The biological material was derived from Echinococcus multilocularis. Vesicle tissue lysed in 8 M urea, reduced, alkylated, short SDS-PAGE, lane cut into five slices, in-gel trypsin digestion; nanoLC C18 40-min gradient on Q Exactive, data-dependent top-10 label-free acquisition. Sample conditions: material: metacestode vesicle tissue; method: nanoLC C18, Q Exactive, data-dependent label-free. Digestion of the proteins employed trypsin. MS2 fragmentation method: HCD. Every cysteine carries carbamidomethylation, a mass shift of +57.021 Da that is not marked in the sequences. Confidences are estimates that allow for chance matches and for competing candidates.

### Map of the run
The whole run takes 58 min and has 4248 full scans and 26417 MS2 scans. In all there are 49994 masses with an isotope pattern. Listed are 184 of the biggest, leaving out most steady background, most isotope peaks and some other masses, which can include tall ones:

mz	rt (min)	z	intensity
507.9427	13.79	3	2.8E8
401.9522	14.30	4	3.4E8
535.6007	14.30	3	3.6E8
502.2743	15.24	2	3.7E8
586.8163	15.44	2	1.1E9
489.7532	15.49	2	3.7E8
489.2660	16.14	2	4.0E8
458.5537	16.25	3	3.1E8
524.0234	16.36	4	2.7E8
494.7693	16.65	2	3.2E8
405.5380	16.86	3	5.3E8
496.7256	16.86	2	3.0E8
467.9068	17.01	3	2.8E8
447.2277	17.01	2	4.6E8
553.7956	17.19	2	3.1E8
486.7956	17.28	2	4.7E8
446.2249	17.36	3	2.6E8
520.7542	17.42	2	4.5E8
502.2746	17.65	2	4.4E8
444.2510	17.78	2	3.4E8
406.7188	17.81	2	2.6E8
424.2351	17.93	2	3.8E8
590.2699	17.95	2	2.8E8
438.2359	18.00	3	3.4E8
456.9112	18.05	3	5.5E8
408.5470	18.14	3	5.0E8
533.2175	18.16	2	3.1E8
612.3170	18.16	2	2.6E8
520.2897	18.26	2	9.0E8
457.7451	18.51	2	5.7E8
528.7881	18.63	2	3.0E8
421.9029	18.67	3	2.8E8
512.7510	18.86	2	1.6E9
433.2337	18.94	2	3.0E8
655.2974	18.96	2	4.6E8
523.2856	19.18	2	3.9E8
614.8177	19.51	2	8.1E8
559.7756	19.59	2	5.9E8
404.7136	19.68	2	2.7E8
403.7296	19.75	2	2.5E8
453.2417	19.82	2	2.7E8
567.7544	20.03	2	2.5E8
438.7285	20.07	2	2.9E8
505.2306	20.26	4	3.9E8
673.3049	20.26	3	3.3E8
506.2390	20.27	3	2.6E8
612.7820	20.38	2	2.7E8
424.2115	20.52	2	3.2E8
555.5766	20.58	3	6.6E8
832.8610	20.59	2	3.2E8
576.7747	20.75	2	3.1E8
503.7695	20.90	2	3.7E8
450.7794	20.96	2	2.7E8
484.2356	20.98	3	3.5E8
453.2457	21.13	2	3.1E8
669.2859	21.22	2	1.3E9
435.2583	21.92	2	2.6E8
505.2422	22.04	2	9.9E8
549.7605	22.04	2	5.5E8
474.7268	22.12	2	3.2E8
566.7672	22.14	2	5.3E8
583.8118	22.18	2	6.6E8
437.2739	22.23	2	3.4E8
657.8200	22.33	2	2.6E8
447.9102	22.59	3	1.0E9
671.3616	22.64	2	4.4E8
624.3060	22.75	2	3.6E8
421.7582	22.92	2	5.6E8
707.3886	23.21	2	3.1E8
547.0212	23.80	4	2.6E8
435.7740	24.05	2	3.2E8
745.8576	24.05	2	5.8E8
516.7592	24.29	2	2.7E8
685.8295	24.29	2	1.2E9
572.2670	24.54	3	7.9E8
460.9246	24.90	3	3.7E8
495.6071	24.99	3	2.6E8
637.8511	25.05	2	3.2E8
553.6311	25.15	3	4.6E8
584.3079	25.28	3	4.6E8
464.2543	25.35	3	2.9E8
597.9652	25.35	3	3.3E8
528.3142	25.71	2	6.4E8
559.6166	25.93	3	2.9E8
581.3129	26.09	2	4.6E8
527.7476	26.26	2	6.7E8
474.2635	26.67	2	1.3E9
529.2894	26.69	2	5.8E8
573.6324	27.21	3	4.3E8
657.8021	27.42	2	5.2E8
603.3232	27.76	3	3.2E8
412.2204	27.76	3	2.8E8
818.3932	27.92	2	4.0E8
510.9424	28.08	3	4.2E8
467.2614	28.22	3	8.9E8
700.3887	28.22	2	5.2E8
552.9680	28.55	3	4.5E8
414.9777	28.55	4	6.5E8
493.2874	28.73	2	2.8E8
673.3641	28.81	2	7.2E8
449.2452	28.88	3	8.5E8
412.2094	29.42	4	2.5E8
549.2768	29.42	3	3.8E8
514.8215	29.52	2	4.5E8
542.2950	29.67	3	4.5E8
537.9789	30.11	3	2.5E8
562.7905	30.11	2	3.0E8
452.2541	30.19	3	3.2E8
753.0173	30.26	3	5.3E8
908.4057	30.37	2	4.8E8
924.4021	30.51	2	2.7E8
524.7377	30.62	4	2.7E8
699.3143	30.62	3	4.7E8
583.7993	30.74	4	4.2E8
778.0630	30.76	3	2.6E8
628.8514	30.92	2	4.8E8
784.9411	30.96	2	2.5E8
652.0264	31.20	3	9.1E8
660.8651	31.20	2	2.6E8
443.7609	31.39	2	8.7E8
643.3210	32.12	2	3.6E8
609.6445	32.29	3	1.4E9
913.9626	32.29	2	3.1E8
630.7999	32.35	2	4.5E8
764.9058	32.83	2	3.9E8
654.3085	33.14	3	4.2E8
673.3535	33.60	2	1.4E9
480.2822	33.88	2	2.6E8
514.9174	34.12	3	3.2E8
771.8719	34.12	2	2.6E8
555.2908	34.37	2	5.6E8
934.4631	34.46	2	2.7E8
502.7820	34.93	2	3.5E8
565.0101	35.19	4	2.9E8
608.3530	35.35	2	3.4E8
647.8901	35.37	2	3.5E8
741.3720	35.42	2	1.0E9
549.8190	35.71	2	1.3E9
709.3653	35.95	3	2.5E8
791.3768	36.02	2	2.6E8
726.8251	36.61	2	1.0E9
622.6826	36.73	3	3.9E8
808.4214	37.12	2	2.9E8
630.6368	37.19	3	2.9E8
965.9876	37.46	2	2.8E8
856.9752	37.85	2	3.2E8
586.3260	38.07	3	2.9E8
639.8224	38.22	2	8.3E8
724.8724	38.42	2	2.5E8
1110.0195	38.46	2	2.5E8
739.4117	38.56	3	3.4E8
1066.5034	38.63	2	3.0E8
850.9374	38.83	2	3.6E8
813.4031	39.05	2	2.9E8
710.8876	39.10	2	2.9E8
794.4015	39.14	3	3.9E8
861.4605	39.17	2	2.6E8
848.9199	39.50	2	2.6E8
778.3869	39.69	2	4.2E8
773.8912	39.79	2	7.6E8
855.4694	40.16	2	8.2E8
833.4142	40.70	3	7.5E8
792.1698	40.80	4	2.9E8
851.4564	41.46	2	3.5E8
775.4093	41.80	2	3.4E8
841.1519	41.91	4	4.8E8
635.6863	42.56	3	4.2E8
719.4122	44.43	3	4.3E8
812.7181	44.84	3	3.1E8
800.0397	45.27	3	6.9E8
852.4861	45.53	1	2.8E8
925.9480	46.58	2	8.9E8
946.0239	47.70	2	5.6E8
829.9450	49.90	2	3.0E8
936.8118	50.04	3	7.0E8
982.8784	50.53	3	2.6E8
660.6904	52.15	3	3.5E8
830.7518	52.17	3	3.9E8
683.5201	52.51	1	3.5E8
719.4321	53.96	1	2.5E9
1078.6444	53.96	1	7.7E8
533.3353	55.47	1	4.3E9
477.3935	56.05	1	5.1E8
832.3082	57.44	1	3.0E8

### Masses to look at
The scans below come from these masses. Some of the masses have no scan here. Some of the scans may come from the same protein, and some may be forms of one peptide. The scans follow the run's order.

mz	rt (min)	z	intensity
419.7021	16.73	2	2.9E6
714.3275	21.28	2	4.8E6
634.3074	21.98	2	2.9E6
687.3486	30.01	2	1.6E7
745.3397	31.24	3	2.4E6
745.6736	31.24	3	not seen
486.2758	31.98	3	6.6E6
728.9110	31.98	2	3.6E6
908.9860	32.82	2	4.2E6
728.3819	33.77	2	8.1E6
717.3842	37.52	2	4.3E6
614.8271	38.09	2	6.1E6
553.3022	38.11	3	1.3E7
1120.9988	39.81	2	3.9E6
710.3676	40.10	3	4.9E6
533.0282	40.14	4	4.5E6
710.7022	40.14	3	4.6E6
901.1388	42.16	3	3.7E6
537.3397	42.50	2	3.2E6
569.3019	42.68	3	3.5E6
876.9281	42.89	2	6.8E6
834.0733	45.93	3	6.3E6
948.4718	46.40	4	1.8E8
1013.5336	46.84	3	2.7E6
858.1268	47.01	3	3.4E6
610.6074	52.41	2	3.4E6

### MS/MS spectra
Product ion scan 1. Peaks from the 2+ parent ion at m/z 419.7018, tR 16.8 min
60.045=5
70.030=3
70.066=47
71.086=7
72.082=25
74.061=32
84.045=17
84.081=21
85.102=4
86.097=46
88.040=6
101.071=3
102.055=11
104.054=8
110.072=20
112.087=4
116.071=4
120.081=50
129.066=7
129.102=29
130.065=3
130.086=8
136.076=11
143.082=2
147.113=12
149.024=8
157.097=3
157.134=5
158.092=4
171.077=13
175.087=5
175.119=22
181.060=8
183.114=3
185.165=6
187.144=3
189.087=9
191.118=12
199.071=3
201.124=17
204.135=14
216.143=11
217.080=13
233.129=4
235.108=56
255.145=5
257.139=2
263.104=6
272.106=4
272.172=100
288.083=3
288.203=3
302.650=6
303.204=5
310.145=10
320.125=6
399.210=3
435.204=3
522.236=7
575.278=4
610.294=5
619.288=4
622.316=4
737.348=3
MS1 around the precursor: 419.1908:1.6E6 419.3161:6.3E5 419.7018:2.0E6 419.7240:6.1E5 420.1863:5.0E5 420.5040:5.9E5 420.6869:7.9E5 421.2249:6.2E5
Fragment matches:
y1+	147.113
y2+	204.135
y3+	303.204
y6+	622.316
y7+	737.348
b2+	217.080
y1-H2O+	129.102
y1-NH3+	130.086
b2-H2O+	199.071
a1+	74.061
a2+	189.087
int. DGD	288.083
int. GDF	320.125
imm. V	72.082
imm. K-NH3	84.081
imm. D	88.040
imm. F	120.081
Peptide: TDGDFVGK - very strong, 99%
Source protein: Protein TFG (A0A068Y6Q3)

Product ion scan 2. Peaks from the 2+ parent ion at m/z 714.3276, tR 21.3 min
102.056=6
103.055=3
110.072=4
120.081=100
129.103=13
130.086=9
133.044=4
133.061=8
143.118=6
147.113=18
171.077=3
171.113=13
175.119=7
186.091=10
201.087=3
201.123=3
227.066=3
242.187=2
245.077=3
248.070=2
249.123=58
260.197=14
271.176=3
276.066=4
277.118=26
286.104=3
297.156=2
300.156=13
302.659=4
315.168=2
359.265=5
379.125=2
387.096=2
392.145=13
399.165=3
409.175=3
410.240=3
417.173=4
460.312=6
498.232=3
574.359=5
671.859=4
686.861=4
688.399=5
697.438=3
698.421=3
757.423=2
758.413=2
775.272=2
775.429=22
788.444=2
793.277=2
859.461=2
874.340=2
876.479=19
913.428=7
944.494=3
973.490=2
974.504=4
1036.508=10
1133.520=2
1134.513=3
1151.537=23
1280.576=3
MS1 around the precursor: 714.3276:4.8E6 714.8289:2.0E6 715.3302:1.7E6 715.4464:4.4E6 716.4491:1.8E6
Fragment matches:
y1+	147.113
y2+	260.197
y3+	359.265
y4+	460.312
y5+	574.359
y6+	688.399
y7+	775.429
y8+	876.479
y9+	1036.508
y10+	1151.537
y11+	1280.576
b2+	277.118
b3+	392.145
y1-H2O+	129.103
y1-NH3+	130.086
y2-H2O+	242.187
y7-H2O+	757.423
y10-H2O+	1133.520
y10-NH3+	1134.513
a2+	249.123
int. TV	201.123
int. ED-H2O	227.066
int. ED	245.077
int. DC-CO	248.070
int. DC	276.066
int. NTV-H2O	297.156
int. NTV	315.168
int. TSNN	417.173
imm. E	102.056
imm. F	120.081
imm. C(cam)	133.044
Peptide: FEDCTSNNTVLK - very strong, 99%
Source protein: RNA helicase (EmuJ_001199400, A0A068XUV9)

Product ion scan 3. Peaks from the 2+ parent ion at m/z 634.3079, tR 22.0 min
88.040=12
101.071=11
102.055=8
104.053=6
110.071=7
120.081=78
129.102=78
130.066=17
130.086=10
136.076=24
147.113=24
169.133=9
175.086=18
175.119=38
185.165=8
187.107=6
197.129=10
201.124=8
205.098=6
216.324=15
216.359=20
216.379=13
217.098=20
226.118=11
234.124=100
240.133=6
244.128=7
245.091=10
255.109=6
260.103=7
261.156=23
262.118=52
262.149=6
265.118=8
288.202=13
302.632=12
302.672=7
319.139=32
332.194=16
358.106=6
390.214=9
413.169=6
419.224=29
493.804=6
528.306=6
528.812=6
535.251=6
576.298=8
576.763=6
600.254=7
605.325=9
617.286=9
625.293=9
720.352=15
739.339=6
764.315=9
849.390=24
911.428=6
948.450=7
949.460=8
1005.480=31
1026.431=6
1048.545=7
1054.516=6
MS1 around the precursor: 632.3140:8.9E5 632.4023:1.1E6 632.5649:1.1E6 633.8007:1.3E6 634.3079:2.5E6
Fragment matches:
y1+	147.113
y2+	261.156
y3+	332.194
y4+	419.224
y6+	605.325
y7+	720.352
y8+	849.390
y10+	1005.480
b2+	262.118
b3+	319.139
y1-H2O+	129.102
y1-NH3+	130.086
y2-NH3+	244.128
b2-NH3+	245.091
a2+	234.124
prec-NH3++	625.293
int. SV	187.107
int. FG	205.098
imm. D	88.040
imm. E	102.055
imm. F	120.081
Peptide: NFGVEDSVSANK as its M+1 isotope - strong, 90%
Source protein: Protein OS 9 (EmuJ_000854100, A0A068Y8U4)

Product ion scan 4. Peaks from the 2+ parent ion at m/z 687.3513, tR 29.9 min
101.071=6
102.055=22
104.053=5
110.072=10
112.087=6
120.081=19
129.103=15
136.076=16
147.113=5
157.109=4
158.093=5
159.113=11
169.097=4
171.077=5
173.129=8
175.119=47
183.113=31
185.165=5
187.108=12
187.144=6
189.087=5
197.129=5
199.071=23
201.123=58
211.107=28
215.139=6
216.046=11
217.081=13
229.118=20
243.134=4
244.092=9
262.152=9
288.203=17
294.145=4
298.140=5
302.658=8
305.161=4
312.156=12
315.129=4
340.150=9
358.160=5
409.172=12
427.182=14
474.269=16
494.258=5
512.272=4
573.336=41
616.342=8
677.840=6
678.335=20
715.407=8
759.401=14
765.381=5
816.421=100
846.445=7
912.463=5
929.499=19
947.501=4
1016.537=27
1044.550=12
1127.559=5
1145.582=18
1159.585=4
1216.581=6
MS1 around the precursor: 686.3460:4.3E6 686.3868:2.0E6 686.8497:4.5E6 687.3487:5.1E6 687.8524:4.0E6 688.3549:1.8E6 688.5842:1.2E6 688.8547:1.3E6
Fragment matches:
y1+	175.119
y2+	288.203
y4+	474.269
y5+	573.336
y7+	759.401
y8+	816.421
y9+	929.499
y10+	1016.537
y11+	1145.582
b2+	229.118
b3+	358.160
y1-H2O+	157.109
y1-NH3+	158.093
y11-H2O+	1127.559
b2-H2O+	211.107
b3-H2O+	340.150
b4-H2O+	427.182
a1+	102.055
a2+	201.123
int. ES-CO	189.087
int. ES-H2O	199.071
int. ES	217.081
int. EL	243.134
int. GAD	244.092
imm. R-NH3	112.087
Peptide: EVESLGADVGELR - very strong, 99%
Source protein: RNA helicase (EmuJ_001199400, A0A068XUV9)
Probable second peptide in the scan: ITDPTMVQAIER/2 at m/z 687.36, with b2+ 215.139, y5+ 616.342, y6+ 715.407, y7+ 846.445, y8+ 947.501, y9+ 1044.550, y10+ 1159.585

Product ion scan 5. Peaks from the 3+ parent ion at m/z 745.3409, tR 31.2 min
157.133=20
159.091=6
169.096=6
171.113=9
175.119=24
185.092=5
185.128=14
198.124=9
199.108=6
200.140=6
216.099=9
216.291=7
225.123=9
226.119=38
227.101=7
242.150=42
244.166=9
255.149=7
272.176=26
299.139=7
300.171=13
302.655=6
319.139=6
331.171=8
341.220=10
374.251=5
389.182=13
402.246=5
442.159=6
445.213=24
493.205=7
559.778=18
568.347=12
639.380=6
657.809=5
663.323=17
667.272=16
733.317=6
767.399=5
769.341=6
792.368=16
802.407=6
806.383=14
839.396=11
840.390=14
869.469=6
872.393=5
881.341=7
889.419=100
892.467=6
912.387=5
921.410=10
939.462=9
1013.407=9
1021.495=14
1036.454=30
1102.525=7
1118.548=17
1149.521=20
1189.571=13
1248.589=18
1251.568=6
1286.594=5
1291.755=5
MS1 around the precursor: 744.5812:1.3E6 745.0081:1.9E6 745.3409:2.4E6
Fragment matches:
y1+	175.119
y3+	374.251
y5+	663.323
y6+	792.368
y7+	889.419
y7++	445.213
y10+	1251.568
y14++	912.387
b2+	185.128
y7-NH3+	872.393
a2+	157.133
int. PQY	389.182
int. YYD	442.159
int. PQYYD	667.272
Peptide: IAPQYYDMTNFPECEAKR as its M+1 isotope - strong, 90%
Source protein: RNA helicase (EmuJ_001199400, A0A068XUV9)

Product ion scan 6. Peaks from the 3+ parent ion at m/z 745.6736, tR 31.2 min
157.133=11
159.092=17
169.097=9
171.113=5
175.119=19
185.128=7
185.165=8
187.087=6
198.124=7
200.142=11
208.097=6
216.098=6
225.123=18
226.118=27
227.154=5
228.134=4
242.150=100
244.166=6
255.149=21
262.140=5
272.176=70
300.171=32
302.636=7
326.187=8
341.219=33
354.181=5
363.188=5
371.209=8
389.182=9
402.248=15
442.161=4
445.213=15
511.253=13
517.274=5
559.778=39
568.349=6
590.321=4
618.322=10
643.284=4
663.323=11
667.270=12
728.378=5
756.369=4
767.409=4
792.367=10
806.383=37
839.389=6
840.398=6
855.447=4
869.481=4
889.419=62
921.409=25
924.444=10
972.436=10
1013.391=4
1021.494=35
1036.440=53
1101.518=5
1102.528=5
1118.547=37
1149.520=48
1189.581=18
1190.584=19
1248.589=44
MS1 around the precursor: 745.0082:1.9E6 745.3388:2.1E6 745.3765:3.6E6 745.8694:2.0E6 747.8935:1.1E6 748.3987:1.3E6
Fragment matches:
y1+	175.119
y5+	663.323
y6+	792.367
y7+	889.419
y7++	445.213
b2+	185.128
a2+	157.133
Peptide: IAPQYYDMTNFPECEAKR as its M+2 isotope - moderate, 75%
Source protein: RNA helicase (EmuJ_001199400, A0A068XUV9), if the peptide is right

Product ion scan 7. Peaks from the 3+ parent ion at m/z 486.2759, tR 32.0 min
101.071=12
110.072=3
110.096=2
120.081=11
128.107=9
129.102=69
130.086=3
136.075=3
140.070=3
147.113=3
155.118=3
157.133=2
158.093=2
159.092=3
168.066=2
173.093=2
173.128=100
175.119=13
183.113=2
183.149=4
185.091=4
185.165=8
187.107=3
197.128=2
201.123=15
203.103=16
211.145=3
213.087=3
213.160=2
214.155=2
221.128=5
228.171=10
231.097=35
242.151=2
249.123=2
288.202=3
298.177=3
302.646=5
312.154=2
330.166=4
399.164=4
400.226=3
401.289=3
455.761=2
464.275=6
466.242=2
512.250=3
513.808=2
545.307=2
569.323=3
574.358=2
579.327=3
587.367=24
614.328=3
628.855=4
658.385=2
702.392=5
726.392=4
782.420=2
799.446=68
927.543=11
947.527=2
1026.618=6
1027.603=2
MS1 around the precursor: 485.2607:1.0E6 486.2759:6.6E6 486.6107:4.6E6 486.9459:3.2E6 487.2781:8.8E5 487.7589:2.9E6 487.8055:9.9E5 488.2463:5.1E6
Fragment matches:
y1+	175.119
y2+	288.202
y3+	401.289
y4+	587.367
y5+	702.392
y6+	799.446
y6++	400.226
y7+	927.543
y7++	464.275
y8+	1026.618
y8++	513.808
y10++	628.855
b2+	201.123
y1-NH3+	158.093
y6-NH3+	782.420
y7-NH3++	455.761
y9-H2O++	569.323
b2-H2O+	183.113
a2+	173.128
int. PD-CO	185.091
int. TE-CO	203.103
int. PD	213.087
int. VK	228.171
int. TE	231.097
int. VTE-H2O	312.154
int. VTE	330.166
int. PDW	399.164
int. PDWL	512.250
imm. W	159.092
Peptide: TVTEVKPDWLIR - very strong, 98%
Source protein: RNA helicase (EmuJ_001199400, A0A068XUV9)

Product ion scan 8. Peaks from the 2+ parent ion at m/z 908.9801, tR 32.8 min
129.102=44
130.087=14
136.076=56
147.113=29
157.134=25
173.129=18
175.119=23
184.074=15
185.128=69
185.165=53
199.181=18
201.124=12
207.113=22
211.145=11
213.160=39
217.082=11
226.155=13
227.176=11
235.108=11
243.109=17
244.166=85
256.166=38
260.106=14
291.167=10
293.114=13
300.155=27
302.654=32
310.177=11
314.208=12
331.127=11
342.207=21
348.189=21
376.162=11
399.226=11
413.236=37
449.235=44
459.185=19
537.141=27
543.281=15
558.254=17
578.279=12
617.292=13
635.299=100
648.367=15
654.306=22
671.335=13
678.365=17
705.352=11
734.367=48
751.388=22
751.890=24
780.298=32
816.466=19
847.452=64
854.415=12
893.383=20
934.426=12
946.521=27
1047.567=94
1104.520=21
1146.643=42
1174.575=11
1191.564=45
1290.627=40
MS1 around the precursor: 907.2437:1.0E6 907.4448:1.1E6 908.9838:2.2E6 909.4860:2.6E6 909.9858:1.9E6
Fragment matches:
y1+	147.113
y3+	291.167
y4+	348.189
y5+	449.235
y6+	578.279
y7+	635.299
y8+	734.367
y9+	847.452
y10+	946.521
y11+	1047.567
y12+	1146.643
b2+	213.160
b3+	314.208
b5+	543.281
b6+	671.335
y1-H2O+	129.102
y1-NH3+	130.087
y7-H2O+	617.292
b6-NH3+	654.306
a2+	185.165
int. TDN	331.127
int. LVGE	399.226
int. TDNQ	459.185
Peptide: VLTDNQVTVLVGETGSGK - strong, 90%
Source protein: RNA helicase (EmuJ_001199400, A0A068XUV9)

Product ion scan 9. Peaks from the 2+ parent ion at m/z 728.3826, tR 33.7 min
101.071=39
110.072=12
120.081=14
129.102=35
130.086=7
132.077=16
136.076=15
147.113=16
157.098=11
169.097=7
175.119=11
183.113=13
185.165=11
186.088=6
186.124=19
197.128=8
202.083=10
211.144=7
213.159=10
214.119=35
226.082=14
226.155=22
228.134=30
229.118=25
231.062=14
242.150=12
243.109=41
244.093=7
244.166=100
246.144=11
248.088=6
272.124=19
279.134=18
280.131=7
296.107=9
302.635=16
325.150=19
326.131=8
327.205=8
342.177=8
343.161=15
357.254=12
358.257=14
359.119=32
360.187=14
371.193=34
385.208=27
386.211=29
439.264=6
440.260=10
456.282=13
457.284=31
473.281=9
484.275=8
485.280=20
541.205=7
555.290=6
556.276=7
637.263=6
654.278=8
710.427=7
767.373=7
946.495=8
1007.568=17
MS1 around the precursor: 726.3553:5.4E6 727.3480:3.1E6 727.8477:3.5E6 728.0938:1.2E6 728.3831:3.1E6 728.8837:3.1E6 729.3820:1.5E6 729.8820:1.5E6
Fragment matches:
y2+	246.144
y3+	360.187
b3+	243.109
y2-H2O+	228.134
y2-NH3+	229.118
y3-H2O+	342.177
y3-NH3+	343.161
y5-NH3+	556.276
b3-NH3+	226.082
b6-NH3+	541.205
b7-NH3+	654.278
b8-NH3+	767.373
imm. Q	101.071
Peptide: GGQNSNLLVNVNQV - weak, 60%
Source protein: Hypothetical transcript (EmuJ_001105600, A0A068YFE3), if the peptide is right

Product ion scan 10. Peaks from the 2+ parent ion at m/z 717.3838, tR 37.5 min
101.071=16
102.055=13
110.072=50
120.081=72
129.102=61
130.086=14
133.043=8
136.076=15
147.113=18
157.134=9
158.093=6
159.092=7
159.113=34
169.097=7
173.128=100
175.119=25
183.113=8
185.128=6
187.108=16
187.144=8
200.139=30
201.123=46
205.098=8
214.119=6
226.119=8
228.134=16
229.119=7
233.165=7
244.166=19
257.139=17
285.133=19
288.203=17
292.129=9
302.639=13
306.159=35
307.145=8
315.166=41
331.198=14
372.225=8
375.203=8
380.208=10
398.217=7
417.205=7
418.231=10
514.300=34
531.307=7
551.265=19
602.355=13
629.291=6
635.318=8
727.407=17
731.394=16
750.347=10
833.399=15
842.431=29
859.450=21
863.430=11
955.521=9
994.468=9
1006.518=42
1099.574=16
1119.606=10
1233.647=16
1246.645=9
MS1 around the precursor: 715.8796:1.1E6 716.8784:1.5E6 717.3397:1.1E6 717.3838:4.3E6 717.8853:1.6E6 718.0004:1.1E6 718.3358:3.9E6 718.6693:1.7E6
Fragment matches:
y1+	147.113
y2+	244.166
y3+	331.198
y4+	418.231
y6+	602.355
y7+	731.394
y8+	859.450
y9+	1006.518
y10+	1119.606
y11+	1233.647
b2+	201.123
b3+	315.166
y1-H2O+	129.102
y1-NH3+	130.086
y8-NH3+	842.431
b2-H2O+	183.113
a2+	173.128
int. AL-CO	157.134
int. AL	185.128
int. NL-CO	200.139
int. VN	214.119
int. NL	228.134
int. NLF	375.203
imm. Q	101.071
imm. E	102.055
imm. F	120.081
Peptide: TVNLFQEALSSPK - very strong, 99%
Source protein: Protein OS 9 (EmuJ_000854100, A0A068Y8U4)

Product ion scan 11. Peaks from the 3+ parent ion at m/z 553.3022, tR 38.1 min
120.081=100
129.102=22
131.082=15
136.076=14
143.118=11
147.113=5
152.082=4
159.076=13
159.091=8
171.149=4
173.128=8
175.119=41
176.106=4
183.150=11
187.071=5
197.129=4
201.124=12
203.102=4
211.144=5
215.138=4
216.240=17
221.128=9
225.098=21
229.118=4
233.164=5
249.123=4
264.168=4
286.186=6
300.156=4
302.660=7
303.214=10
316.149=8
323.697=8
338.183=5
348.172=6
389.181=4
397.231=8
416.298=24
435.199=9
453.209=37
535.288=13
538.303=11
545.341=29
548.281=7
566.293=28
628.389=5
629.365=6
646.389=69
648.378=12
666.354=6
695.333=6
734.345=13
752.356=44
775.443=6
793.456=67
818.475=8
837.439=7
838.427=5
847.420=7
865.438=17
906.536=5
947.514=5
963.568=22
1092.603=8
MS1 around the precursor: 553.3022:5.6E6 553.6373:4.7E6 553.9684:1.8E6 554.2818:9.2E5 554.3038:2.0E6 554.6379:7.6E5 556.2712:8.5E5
Fragment matches:
y1+	175.119
y2+	303.214
y3+	416.298
y4+	545.341
y5+	646.389
y5++	323.697
y6+	793.456
y6++	397.231
y7+	906.536
y8+	963.568
y9+	1092.603
b2+	225.098
b3+	338.183
b4+	453.209
b5+	566.293
b6+	695.333
b6++	348.172
b7+	752.356
b8+	865.438
y2-NH3+	286.186
y4-H2O++	264.168
y5-NH3+	629.365
y6-H2O+	775.443
b4-H2O+	435.199
b5-H2O+	548.281
b7-H2O+	734.345
int. EG-CO	159.076
int. SL-CO	173.128
int. EG	187.071
int. SL	201.124
int. FT-CO	221.128
int. LD	229.118
int. FT	249.123
int. IEG	300.156
int. SLD	316.149
imm. F	120.081
Peptide: HSLDIEGLFTEIKR - very strong, 99%
Source protein: Protein TFG (A0A068Y6Q3)

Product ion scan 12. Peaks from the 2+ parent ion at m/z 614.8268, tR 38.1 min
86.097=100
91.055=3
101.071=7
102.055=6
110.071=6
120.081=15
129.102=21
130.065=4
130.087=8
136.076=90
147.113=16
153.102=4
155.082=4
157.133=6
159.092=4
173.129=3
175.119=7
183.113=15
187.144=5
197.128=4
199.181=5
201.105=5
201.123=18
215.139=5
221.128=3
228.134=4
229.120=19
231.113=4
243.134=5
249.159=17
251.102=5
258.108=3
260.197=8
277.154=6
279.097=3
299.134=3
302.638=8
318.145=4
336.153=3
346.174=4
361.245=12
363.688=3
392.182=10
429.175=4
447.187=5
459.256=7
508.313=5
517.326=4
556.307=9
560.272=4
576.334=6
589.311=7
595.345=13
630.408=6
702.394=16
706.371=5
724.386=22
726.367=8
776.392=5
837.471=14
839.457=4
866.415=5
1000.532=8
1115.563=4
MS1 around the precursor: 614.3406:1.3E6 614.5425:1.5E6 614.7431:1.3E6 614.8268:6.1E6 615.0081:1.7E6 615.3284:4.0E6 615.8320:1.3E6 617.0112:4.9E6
Fragment matches:
y1+	147.113
y2+	260.197
y3+	361.245
y4+	508.313
y5+	595.345
y6+	724.386
y7+	837.471
y8+	1000.532
y9+	1115.563
b2+	229.120
b3+	392.182
y1-H2O+	129.102
y1-NH3+	130.087
y6-H2O+	706.371
a2+	201.123
int. TI-CO	187.144
int. TI-H2O	197.128
int. TI	215.139
int. LE	243.134
int. YL-CO	249.159
int. DY-CO	251.102
int. YL	277.154
int. DY	279.097
int. SFT-H2O	318.145
int. SFT	336.153
imm. L/I	86.097
imm. E	102.055
imm. F	120.081
imm. Y	136.076
Peptide: LDYLESFTIK - very strong, 99%
Source protein: Protein TFG (A0A068Y6Q3)

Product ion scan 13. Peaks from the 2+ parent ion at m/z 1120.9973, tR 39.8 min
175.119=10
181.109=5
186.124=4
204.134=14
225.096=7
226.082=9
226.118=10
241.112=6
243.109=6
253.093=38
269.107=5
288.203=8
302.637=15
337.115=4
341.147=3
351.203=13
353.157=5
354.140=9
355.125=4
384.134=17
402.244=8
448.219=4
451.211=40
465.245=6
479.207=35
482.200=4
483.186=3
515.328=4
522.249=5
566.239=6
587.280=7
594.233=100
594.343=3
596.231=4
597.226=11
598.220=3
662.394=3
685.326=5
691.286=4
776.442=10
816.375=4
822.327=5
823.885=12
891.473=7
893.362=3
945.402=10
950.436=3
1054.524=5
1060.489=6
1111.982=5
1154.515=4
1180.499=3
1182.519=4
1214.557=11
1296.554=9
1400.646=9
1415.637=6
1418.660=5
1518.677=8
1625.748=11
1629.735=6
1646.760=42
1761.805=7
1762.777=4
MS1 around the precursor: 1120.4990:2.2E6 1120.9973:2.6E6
Fragment matches:
y1+	175.119
y2+	288.203
y3+	402.244
y4+	515.328
y5+	662.394
y6+	776.442
y7+	891.473
y8+	1054.524
y9+	1214.557
y10+	1400.646
y12+	1625.748
b2+	243.109
b2-H2O+	225.096
b2-NH3+	226.082
b3-H2O+	353.157
b3-NH3+	354.140
b4-H2O+	482.200
b4-NH3+	483.186
b5-H2O+	597.226
b5-NH3+	598.220
b7-H2O+	822.327
prec-NH3++	1111.982
int. DPQ	341.147
Peptide: QNQEDPQWCYDNFINLR as its M+1 isotope - very strong, 99%
Source protein: RNA helicase (EmuJ_001199400, A0A068XUV9)

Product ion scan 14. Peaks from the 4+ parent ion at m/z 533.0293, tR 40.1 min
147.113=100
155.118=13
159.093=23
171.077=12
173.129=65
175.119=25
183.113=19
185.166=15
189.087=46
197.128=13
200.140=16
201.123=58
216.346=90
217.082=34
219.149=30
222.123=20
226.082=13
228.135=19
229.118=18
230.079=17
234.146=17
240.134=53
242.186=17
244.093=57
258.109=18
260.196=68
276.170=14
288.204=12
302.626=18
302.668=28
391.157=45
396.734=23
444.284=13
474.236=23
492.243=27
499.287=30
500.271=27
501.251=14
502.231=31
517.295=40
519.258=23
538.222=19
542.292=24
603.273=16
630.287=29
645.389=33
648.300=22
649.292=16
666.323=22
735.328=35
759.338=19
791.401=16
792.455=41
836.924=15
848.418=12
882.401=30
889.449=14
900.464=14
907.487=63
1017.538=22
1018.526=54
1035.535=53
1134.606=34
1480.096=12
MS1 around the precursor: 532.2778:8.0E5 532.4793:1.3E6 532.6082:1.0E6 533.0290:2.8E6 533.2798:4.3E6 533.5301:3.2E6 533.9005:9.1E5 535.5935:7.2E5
Fragment matches:
y1+	147.113
y2+	260.196
y4+	517.295
y5+	645.389
y6+	792.455
y6++	396.734
y7+	907.487
y8+	1035.535
y9+	1134.606
y14++	900.464
b2+	201.123
b7+	848.418
y2-H2O+	242.186
y4-H2O+	499.287
y4-NH3+	500.271
y8-H2O+	1017.538
y8-NH3+	1018.526
b2-H2O+	183.113
a2+	173.129
int. SE-CO	189.087
int. VQ-CO	200.140
int. SE	217.082
int. VQ	228.135
int. DQ	244.093
int. QE	258.109
int. KF	276.170
int. FDQ	391.157
int. SEKF	492.243
int. KFDQ	519.258
Peptide: LSEKFDQFVQDFKQELK - very strong, 99%
Source protein: Protein TFG (A0A068Y6Q3)

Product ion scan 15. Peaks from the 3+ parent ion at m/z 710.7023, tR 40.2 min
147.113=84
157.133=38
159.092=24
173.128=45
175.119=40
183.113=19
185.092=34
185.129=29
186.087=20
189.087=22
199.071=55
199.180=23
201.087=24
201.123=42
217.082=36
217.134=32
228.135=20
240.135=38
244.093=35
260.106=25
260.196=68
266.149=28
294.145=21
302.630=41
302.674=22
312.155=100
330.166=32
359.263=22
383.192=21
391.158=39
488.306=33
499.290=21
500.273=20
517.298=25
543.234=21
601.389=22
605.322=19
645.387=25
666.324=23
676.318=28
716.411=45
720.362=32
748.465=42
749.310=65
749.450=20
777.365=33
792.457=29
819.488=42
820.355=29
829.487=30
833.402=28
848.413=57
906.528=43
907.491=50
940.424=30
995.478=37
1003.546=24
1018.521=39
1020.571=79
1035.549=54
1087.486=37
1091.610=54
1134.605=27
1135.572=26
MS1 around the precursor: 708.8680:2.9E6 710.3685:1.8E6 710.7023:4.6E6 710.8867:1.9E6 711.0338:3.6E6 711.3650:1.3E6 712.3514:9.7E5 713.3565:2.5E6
Fragment matches:
y1+	147.113
y2+	260.196
y4+	517.298
y5+	645.387
y6+	792.457
y7+	907.491
y8+	1035.549
y9+	1134.605
b2+	201.123
b3+	330.166
b5+	605.322
b6+	720.362
b7+	848.413
b8+	995.478
y4-H2O+	499.290
y4-NH3+	500.273
y8-NH3+	1018.521
b2-H2O+	183.113
b3-H2O+	312.155
a2+	173.128
int. FDQ	391.158
Peptide: LSEKFDQFVQDFKQELK as its M+1 isotope - very strong, 99%
Source protein: Protein TFG (A0A068Y6Q3)

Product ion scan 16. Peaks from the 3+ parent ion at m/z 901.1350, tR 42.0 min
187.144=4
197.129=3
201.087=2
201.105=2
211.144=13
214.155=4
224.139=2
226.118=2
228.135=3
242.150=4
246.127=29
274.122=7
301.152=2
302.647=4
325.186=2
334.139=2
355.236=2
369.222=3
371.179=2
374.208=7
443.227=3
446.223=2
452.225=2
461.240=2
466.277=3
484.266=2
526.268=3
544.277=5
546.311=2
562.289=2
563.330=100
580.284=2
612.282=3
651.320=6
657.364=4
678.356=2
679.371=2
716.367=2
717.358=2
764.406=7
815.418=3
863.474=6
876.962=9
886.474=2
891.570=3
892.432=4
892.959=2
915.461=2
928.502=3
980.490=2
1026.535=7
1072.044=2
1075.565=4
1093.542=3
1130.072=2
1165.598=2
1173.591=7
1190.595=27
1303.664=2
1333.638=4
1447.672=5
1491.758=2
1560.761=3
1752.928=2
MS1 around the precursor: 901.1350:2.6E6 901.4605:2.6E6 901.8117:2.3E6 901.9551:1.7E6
Fragment matches:
y3+	369.222
y4+	466.277
y5+	563.330
y6+	678.356
y9+	1075.565
y15+	1752.928
y15++	876.962
y20++	1165.598
b2+	274.122
b3+	371.179
b4+	484.266
y5-NH3+	546.311
y8-NH3++	461.240
a2+	246.127
int. IP	211.144
int. LQ-CO	214.155
int. NL	228.135
int. LQ	242.150
int. PNL	325.186
int. PLY	374.208
int. PLYST	562.289
Peptide: CIPLYSTLPPNLQQHIFDPPPPR as its M+1 isotope - strong, 90%
Source protein: RNA helicase (EmuJ_001199400, A0A068XUV9)

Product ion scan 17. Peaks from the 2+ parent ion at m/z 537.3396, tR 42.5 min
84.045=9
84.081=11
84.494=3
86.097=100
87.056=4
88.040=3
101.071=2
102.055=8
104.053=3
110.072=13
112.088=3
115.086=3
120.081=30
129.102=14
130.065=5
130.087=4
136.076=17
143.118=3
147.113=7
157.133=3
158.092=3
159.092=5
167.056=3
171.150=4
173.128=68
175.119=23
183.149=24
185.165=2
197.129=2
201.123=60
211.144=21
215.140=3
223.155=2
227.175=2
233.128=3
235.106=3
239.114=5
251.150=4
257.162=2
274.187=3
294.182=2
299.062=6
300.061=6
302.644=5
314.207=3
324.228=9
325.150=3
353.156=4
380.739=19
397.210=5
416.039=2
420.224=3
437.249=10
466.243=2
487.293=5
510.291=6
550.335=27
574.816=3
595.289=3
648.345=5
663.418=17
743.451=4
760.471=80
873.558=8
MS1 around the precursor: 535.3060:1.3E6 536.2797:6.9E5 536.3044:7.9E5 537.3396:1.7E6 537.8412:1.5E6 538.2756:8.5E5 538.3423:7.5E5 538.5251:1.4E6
Fragment matches:
y1+	175.119
y2+	274.187
y3+	437.249
y4+	550.335
y5+	663.418
y6+	760.471
y6++	380.739
y7+	873.558
b2+	201.123
b3+	314.207
y1-NH3+	158.092
y2-NH3+	257.162
y3-NH3+	420.224
y6-NH3+	743.451
a2+	173.128
int. LP-CO	183.149
int. LP	211.144
int. LL	227.175
int. LLP	324.228
int. PLLY	487.293
imm. L/I	86.097
imm. R-NH3	112.088
imm. Y	136.076
Peptide: SLLPLLYVR - very strong, 99%
Source protein: Protein OS 9 (EmuJ_000854100, A0A068Y8U4)

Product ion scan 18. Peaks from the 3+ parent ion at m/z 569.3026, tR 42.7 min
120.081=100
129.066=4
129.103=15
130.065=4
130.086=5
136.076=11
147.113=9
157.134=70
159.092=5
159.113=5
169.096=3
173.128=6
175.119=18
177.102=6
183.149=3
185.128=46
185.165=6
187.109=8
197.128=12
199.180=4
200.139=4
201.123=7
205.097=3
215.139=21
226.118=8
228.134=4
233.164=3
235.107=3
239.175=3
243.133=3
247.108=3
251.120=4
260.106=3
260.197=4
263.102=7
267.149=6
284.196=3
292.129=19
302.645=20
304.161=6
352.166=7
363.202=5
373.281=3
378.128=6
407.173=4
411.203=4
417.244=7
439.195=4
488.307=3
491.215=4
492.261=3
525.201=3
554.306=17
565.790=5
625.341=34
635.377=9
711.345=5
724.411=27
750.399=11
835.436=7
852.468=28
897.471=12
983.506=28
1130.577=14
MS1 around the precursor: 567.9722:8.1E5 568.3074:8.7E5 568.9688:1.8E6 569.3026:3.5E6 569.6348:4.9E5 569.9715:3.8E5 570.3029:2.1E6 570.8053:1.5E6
Fragment matches:
y1+	175.119
y2+	304.161
y3+	417.244
y4+	554.306
y5+	625.341
y6+	724.411
y7+	852.468
y8+	983.506
y8++	492.261
y9+	1130.577
y9++	565.790
y12++	711.345
b2+	185.128
b3+	284.196
y7-NH3+	835.436
a2+	157.134
int. VS-CO	159.113
int. VS-H2O	169.096
int. GF-CO	177.102
int. VS	187.109
int. QV-CO	200.139
int. GF	205.097
int. LE-CO	215.139
int. QV	228.134
int. LE	243.133
int. MQ	260.106
int. SGF	292.129
int. GFF	352.166
int. FMQ	407.173
int. SGFF	439.195
imm. F	120.081
Peptide: ALVSGFFMQVAHLER as its M+1 isotope - very strong, 99%
Source protein: RNA helicase (EmuJ_001199400, A0A068XUV9)

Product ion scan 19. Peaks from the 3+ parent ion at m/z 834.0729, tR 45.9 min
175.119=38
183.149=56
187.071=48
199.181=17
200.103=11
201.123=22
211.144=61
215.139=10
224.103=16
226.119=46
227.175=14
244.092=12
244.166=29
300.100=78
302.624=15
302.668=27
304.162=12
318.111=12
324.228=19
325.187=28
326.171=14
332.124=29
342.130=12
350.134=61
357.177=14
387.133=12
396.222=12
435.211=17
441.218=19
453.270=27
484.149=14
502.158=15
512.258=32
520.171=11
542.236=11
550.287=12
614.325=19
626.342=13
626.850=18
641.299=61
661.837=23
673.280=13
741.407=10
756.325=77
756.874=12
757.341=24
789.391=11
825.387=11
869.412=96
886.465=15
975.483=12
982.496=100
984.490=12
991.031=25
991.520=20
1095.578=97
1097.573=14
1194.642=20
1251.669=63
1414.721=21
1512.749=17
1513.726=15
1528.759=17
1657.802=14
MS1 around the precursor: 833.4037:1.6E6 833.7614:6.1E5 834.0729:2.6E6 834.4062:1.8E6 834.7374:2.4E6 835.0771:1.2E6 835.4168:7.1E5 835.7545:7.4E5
Fragment matches:
y1+	175.119
y2+	304.162
y3+	441.218
y4+	512.258
y5+	641.299
y6+	756.325
y7+	869.412
y7++	435.211
y8+	982.496
y9+	1095.578
y10+	1194.642
y11+	1251.669
y11++	626.342
y12+	1414.721
y13+	1528.759
y14+	1657.802
y17++	991.031
b2+	187.071
b3+	318.111
b5+	520.171
b3-H2O+	300.100
b4-H2O+	387.133
b5-H2O+	502.158
b8-H2O+	825.387
int. PL-CO	183.149
int. LL-CO	199.181
int. PL	211.144
int. LL	227.175
int. EN	244.092
int. PLL	324.228
int. DPL	326.171
int. LEN	357.177
int. PLLE	453.270
Peptide: EGMSDPLLENYGVILLDEAHER - very strong, 99%
Source protein: RNA helicase (EmuJ_001199400, A0A068XUV9)

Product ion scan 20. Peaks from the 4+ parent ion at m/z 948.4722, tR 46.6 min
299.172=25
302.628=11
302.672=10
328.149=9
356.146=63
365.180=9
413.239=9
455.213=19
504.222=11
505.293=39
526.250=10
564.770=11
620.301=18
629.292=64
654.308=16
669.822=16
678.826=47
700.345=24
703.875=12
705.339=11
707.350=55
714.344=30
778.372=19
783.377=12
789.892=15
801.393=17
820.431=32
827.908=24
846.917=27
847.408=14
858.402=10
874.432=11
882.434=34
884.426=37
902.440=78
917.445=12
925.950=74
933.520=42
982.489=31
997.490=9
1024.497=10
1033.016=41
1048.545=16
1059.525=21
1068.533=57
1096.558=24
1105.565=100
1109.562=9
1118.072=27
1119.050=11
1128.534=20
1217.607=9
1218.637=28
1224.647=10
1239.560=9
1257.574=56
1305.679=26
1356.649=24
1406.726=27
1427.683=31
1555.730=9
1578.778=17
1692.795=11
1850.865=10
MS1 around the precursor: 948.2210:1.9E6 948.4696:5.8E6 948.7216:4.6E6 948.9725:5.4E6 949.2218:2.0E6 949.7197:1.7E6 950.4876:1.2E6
Fragment matches: no assignments
Peptide: unassigned
Several fragments fit a peptide of similar m/z: EMSRPVTTPEEVAQVATISANGDTSIGDLISDAMKR/4 at m/z 948.22, with b4+ 504.222, y4+ 505.293, b6+ 700.345, y6+ 707.350, b7+ 801.393, y7+ 820.431, b8+ 902.440, y8+ 933.520, y9+ 1048.545, y10+ 1105.565, b10+ 1128.534, b11+ 1257.574, y12+ 1305.679, b12+ 1356.649, y13+ 1406.726, b13+ 1427.683, y15+ 1578.778

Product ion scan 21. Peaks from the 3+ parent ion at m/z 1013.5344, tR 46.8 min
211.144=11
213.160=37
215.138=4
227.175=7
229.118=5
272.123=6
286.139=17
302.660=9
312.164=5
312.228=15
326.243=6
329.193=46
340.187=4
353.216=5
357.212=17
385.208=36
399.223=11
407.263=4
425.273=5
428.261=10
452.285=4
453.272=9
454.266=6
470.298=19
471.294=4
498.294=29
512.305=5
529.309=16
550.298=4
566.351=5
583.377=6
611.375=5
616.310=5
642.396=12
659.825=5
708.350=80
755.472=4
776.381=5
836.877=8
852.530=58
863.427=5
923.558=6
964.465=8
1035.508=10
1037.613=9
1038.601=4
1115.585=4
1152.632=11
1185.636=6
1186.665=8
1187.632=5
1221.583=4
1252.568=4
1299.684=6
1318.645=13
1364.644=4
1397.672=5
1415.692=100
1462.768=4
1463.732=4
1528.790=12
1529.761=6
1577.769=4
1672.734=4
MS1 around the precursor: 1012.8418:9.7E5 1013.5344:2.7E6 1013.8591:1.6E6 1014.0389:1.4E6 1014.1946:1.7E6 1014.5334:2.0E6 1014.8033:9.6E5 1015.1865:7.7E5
Fragment matches:
y3+	329.193
y4+	428.261
y5+	529.309
y6+	642.396
y7+	755.472
y8+	852.530
y9+	923.558
y10+	1037.613
y11+	1152.632
y12+	1299.684
y13+	1462.768
y14+	1577.769
b2+	213.160
b3+	312.228
b12+	1186.665
y3-NH3+	312.164
int. PLLT	425.273
Peptide: IVVMSATLDAGKFQDYFDNAPLLTVPGR - strong, 90%
Source protein: RNA helicase (EmuJ_001199400, A0A068XUV9)

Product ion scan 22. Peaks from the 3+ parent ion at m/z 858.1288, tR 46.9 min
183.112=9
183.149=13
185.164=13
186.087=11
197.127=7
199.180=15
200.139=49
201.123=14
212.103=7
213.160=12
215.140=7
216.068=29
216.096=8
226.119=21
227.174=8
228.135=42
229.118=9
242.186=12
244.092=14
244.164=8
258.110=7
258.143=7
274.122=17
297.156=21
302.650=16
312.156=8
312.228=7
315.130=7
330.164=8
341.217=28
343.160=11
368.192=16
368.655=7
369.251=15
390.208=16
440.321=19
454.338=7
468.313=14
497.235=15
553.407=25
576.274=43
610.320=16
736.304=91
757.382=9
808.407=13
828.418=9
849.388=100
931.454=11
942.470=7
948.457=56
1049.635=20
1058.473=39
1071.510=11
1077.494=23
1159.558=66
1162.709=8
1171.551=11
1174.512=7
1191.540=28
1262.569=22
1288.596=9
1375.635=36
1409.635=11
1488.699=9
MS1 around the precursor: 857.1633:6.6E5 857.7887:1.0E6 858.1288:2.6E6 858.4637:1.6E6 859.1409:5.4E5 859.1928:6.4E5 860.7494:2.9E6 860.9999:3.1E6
Fragment matches:
y3+	390.208
y5+	576.274
y6+	736.304
y6++	368.655
y7+	849.388
y8+	948.457
y9+	1077.494
y10+	1191.540
y11+	1262.569
y12+	1409.635
b2+	242.186
b4+	454.338
b5+	553.407
b10+	1049.635
b11+	1162.709
y10-NH3+	1174.512
int. PQA	297.156
int. LVV	312.228
int. ANE	315.130
int. NEV	343.160
int. PQAA	368.192
int. KLVV	440.321
int. PQAAE	497.235
int. PQAAEL	610.320
Peptide: LKLVVPQAAELFANEVICGENTR as its M+1 isotope - very strong, 99%
Source protein: Protein TFG (A0A068Y6Q3)

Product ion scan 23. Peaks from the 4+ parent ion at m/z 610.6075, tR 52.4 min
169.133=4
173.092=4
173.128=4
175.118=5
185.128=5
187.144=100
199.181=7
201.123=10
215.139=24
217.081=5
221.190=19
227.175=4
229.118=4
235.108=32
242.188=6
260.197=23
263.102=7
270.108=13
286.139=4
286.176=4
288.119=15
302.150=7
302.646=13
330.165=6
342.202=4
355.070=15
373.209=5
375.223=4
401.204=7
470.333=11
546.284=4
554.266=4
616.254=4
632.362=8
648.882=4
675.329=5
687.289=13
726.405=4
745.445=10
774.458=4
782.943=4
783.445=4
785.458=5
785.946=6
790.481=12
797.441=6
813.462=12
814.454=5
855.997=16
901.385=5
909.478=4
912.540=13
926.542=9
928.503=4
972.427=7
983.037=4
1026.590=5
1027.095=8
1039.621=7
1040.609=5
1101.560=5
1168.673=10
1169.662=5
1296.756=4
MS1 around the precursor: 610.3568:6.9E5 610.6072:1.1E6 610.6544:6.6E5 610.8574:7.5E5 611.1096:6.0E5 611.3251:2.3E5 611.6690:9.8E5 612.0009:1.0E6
Fragment matches:
y2+	260.197
y3+	375.223
y7+	813.462
y8+	926.542
y9+	1039.621
y10+	1168.673
y11+	1296.756
y11++	648.882
y14++	790.481
y15++	855.997
y16++	912.540
y18++	1026.590
b2+	215.139
b3+	286.176
y2-H2O+	242.188
a2+	187.144
int. AT	173.092
int. LA	185.128
int. IL-CO	199.181
int. DI-CO	201.123
int. TD	217.081
int. IL	227.175
int. DI	229.118
int. ATD-H2O	270.108
int. ATD	288.119
int. LMG	302.150
int. TDI	330.165
int. DIL	342.202
int. LATD	401.204
y18++ isotope	1027.095
Peptide: TLATDILMGLLKEIIGQRPDLK as its M+1 isotope - very strong, 99%
Source protein: RNA helicase (EmuJ_001199400, A0A068XUV9)

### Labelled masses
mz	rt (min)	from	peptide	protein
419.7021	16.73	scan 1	TDGDFVGK	Protein TFG (A0A068Y6Q3)
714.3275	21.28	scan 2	FEDCTSNNTVLK	RNA helicase (A0A068XUV9)
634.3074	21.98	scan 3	NFGVEDSVSANK as its M+1 isotope	Protein OS 9 (A0A068Y8U4)
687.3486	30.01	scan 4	EVESLGADVGELR	RNA helicase (A0A068XUV9)
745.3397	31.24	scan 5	IAPQYYDMTNFPECEAKR as its M+1 isotope	RNA helicase (A0A068XUV9)
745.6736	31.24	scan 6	IAPQYYDMTNFPECEAKR as its M+2 isotope (uncertain)	RNA helicase (A0A068XUV9), if the peptide is right
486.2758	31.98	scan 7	TVTEVKPDWLIR	RNA helicase (A0A068XUV9)
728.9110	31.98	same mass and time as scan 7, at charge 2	TVTEVKPDWLIR	RNA helicase (A0A068XUV9)
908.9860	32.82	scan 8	VLTDNQVTVLVGETGSGK	RNA helicase (A0A068XUV9)
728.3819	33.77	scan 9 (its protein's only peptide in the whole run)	GGQNSNLLVNVNQV (uncertain)	Hypothetical transcript (A0A068YFE3), if the peptide is right (rests on one peptide)
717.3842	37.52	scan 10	TVNLFQEALSSPK	Protein OS 9 (A0A068Y8U4)
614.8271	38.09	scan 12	LDYLESFTIK	Protein TFG (A0A068Y6Q3)
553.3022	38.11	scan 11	HSLDIEGLFTEIKR	Protein TFG (A0A068Y6Q3)
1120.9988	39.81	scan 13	QNQEDPQWCYDNFINLR as its M+1 isotope	RNA helicase (A0A068XUV9)
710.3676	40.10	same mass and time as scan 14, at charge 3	LSEKFDQFVQDFKQELK	Protein TFG (A0A068Y6Q3)
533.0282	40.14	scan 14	LSEKFDQFVQDFKQELK	Protein TFG (A0A068Y6Q3)
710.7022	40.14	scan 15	LSEKFDQFVQDFKQELK as its M+1 isotope	Protein TFG (A0A068Y6Q3)
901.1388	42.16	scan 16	CIPLYSTLPPNLQQHIFDPPPPR as its M+1 isotope	RNA helicase (A0A068XUV9)
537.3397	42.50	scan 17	SLLPLLYVR	Protein OS 9 (A0A068Y8U4)
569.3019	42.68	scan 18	ALVSGFFMQVAHLER as its M+1 isotope	RNA helicase (A0A068XUV9)
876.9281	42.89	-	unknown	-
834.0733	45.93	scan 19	EGMSDPLLENYGVILLDEAHER	RNA helicase (A0A068XUV9)
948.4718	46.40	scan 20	unknown	-
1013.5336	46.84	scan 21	IVVMSATLDAGKFQDYFDNAPLLTVPGR	RNA helicase (A0A068XUV9)
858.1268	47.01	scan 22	LKLVVPQAAELFANEVICGENTR as its M+1 isotope	Protein TFG (A0A068Y6Q3)
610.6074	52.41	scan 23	TLATDILMGLLKEIIGQRPDLK as its M+1 isotope	RNA helicase (A0A068XUV9)

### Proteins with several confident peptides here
- Scans 1, 11, 12, 14, 15 and 22: 5 peptides of Protein TFG (A0A068Y6Q3). These scans cover residues 8-15, 53-62, 91-127 and 135-151 of its 545 residues.
- Scans 2, 4, 5, 7, 8, 13, 16, 18, 19, 21 and 23: 11 peptides of RNA helicase (EmuJ_001199400, A0A068XUV9). These scans cover residues 72-89, 146-157, 167-238, 295-330, 559-575, 615-629 and 672-701 of its 730 residues. Scan 6 may belong here too.
- Scans 3, 10 and 17: 3 peptides of Protein OS 9 (EmuJ_000854100, A0A068Y8U4). These scans cover residues 258-266, 361-372 and 526-538 of its 598 residues.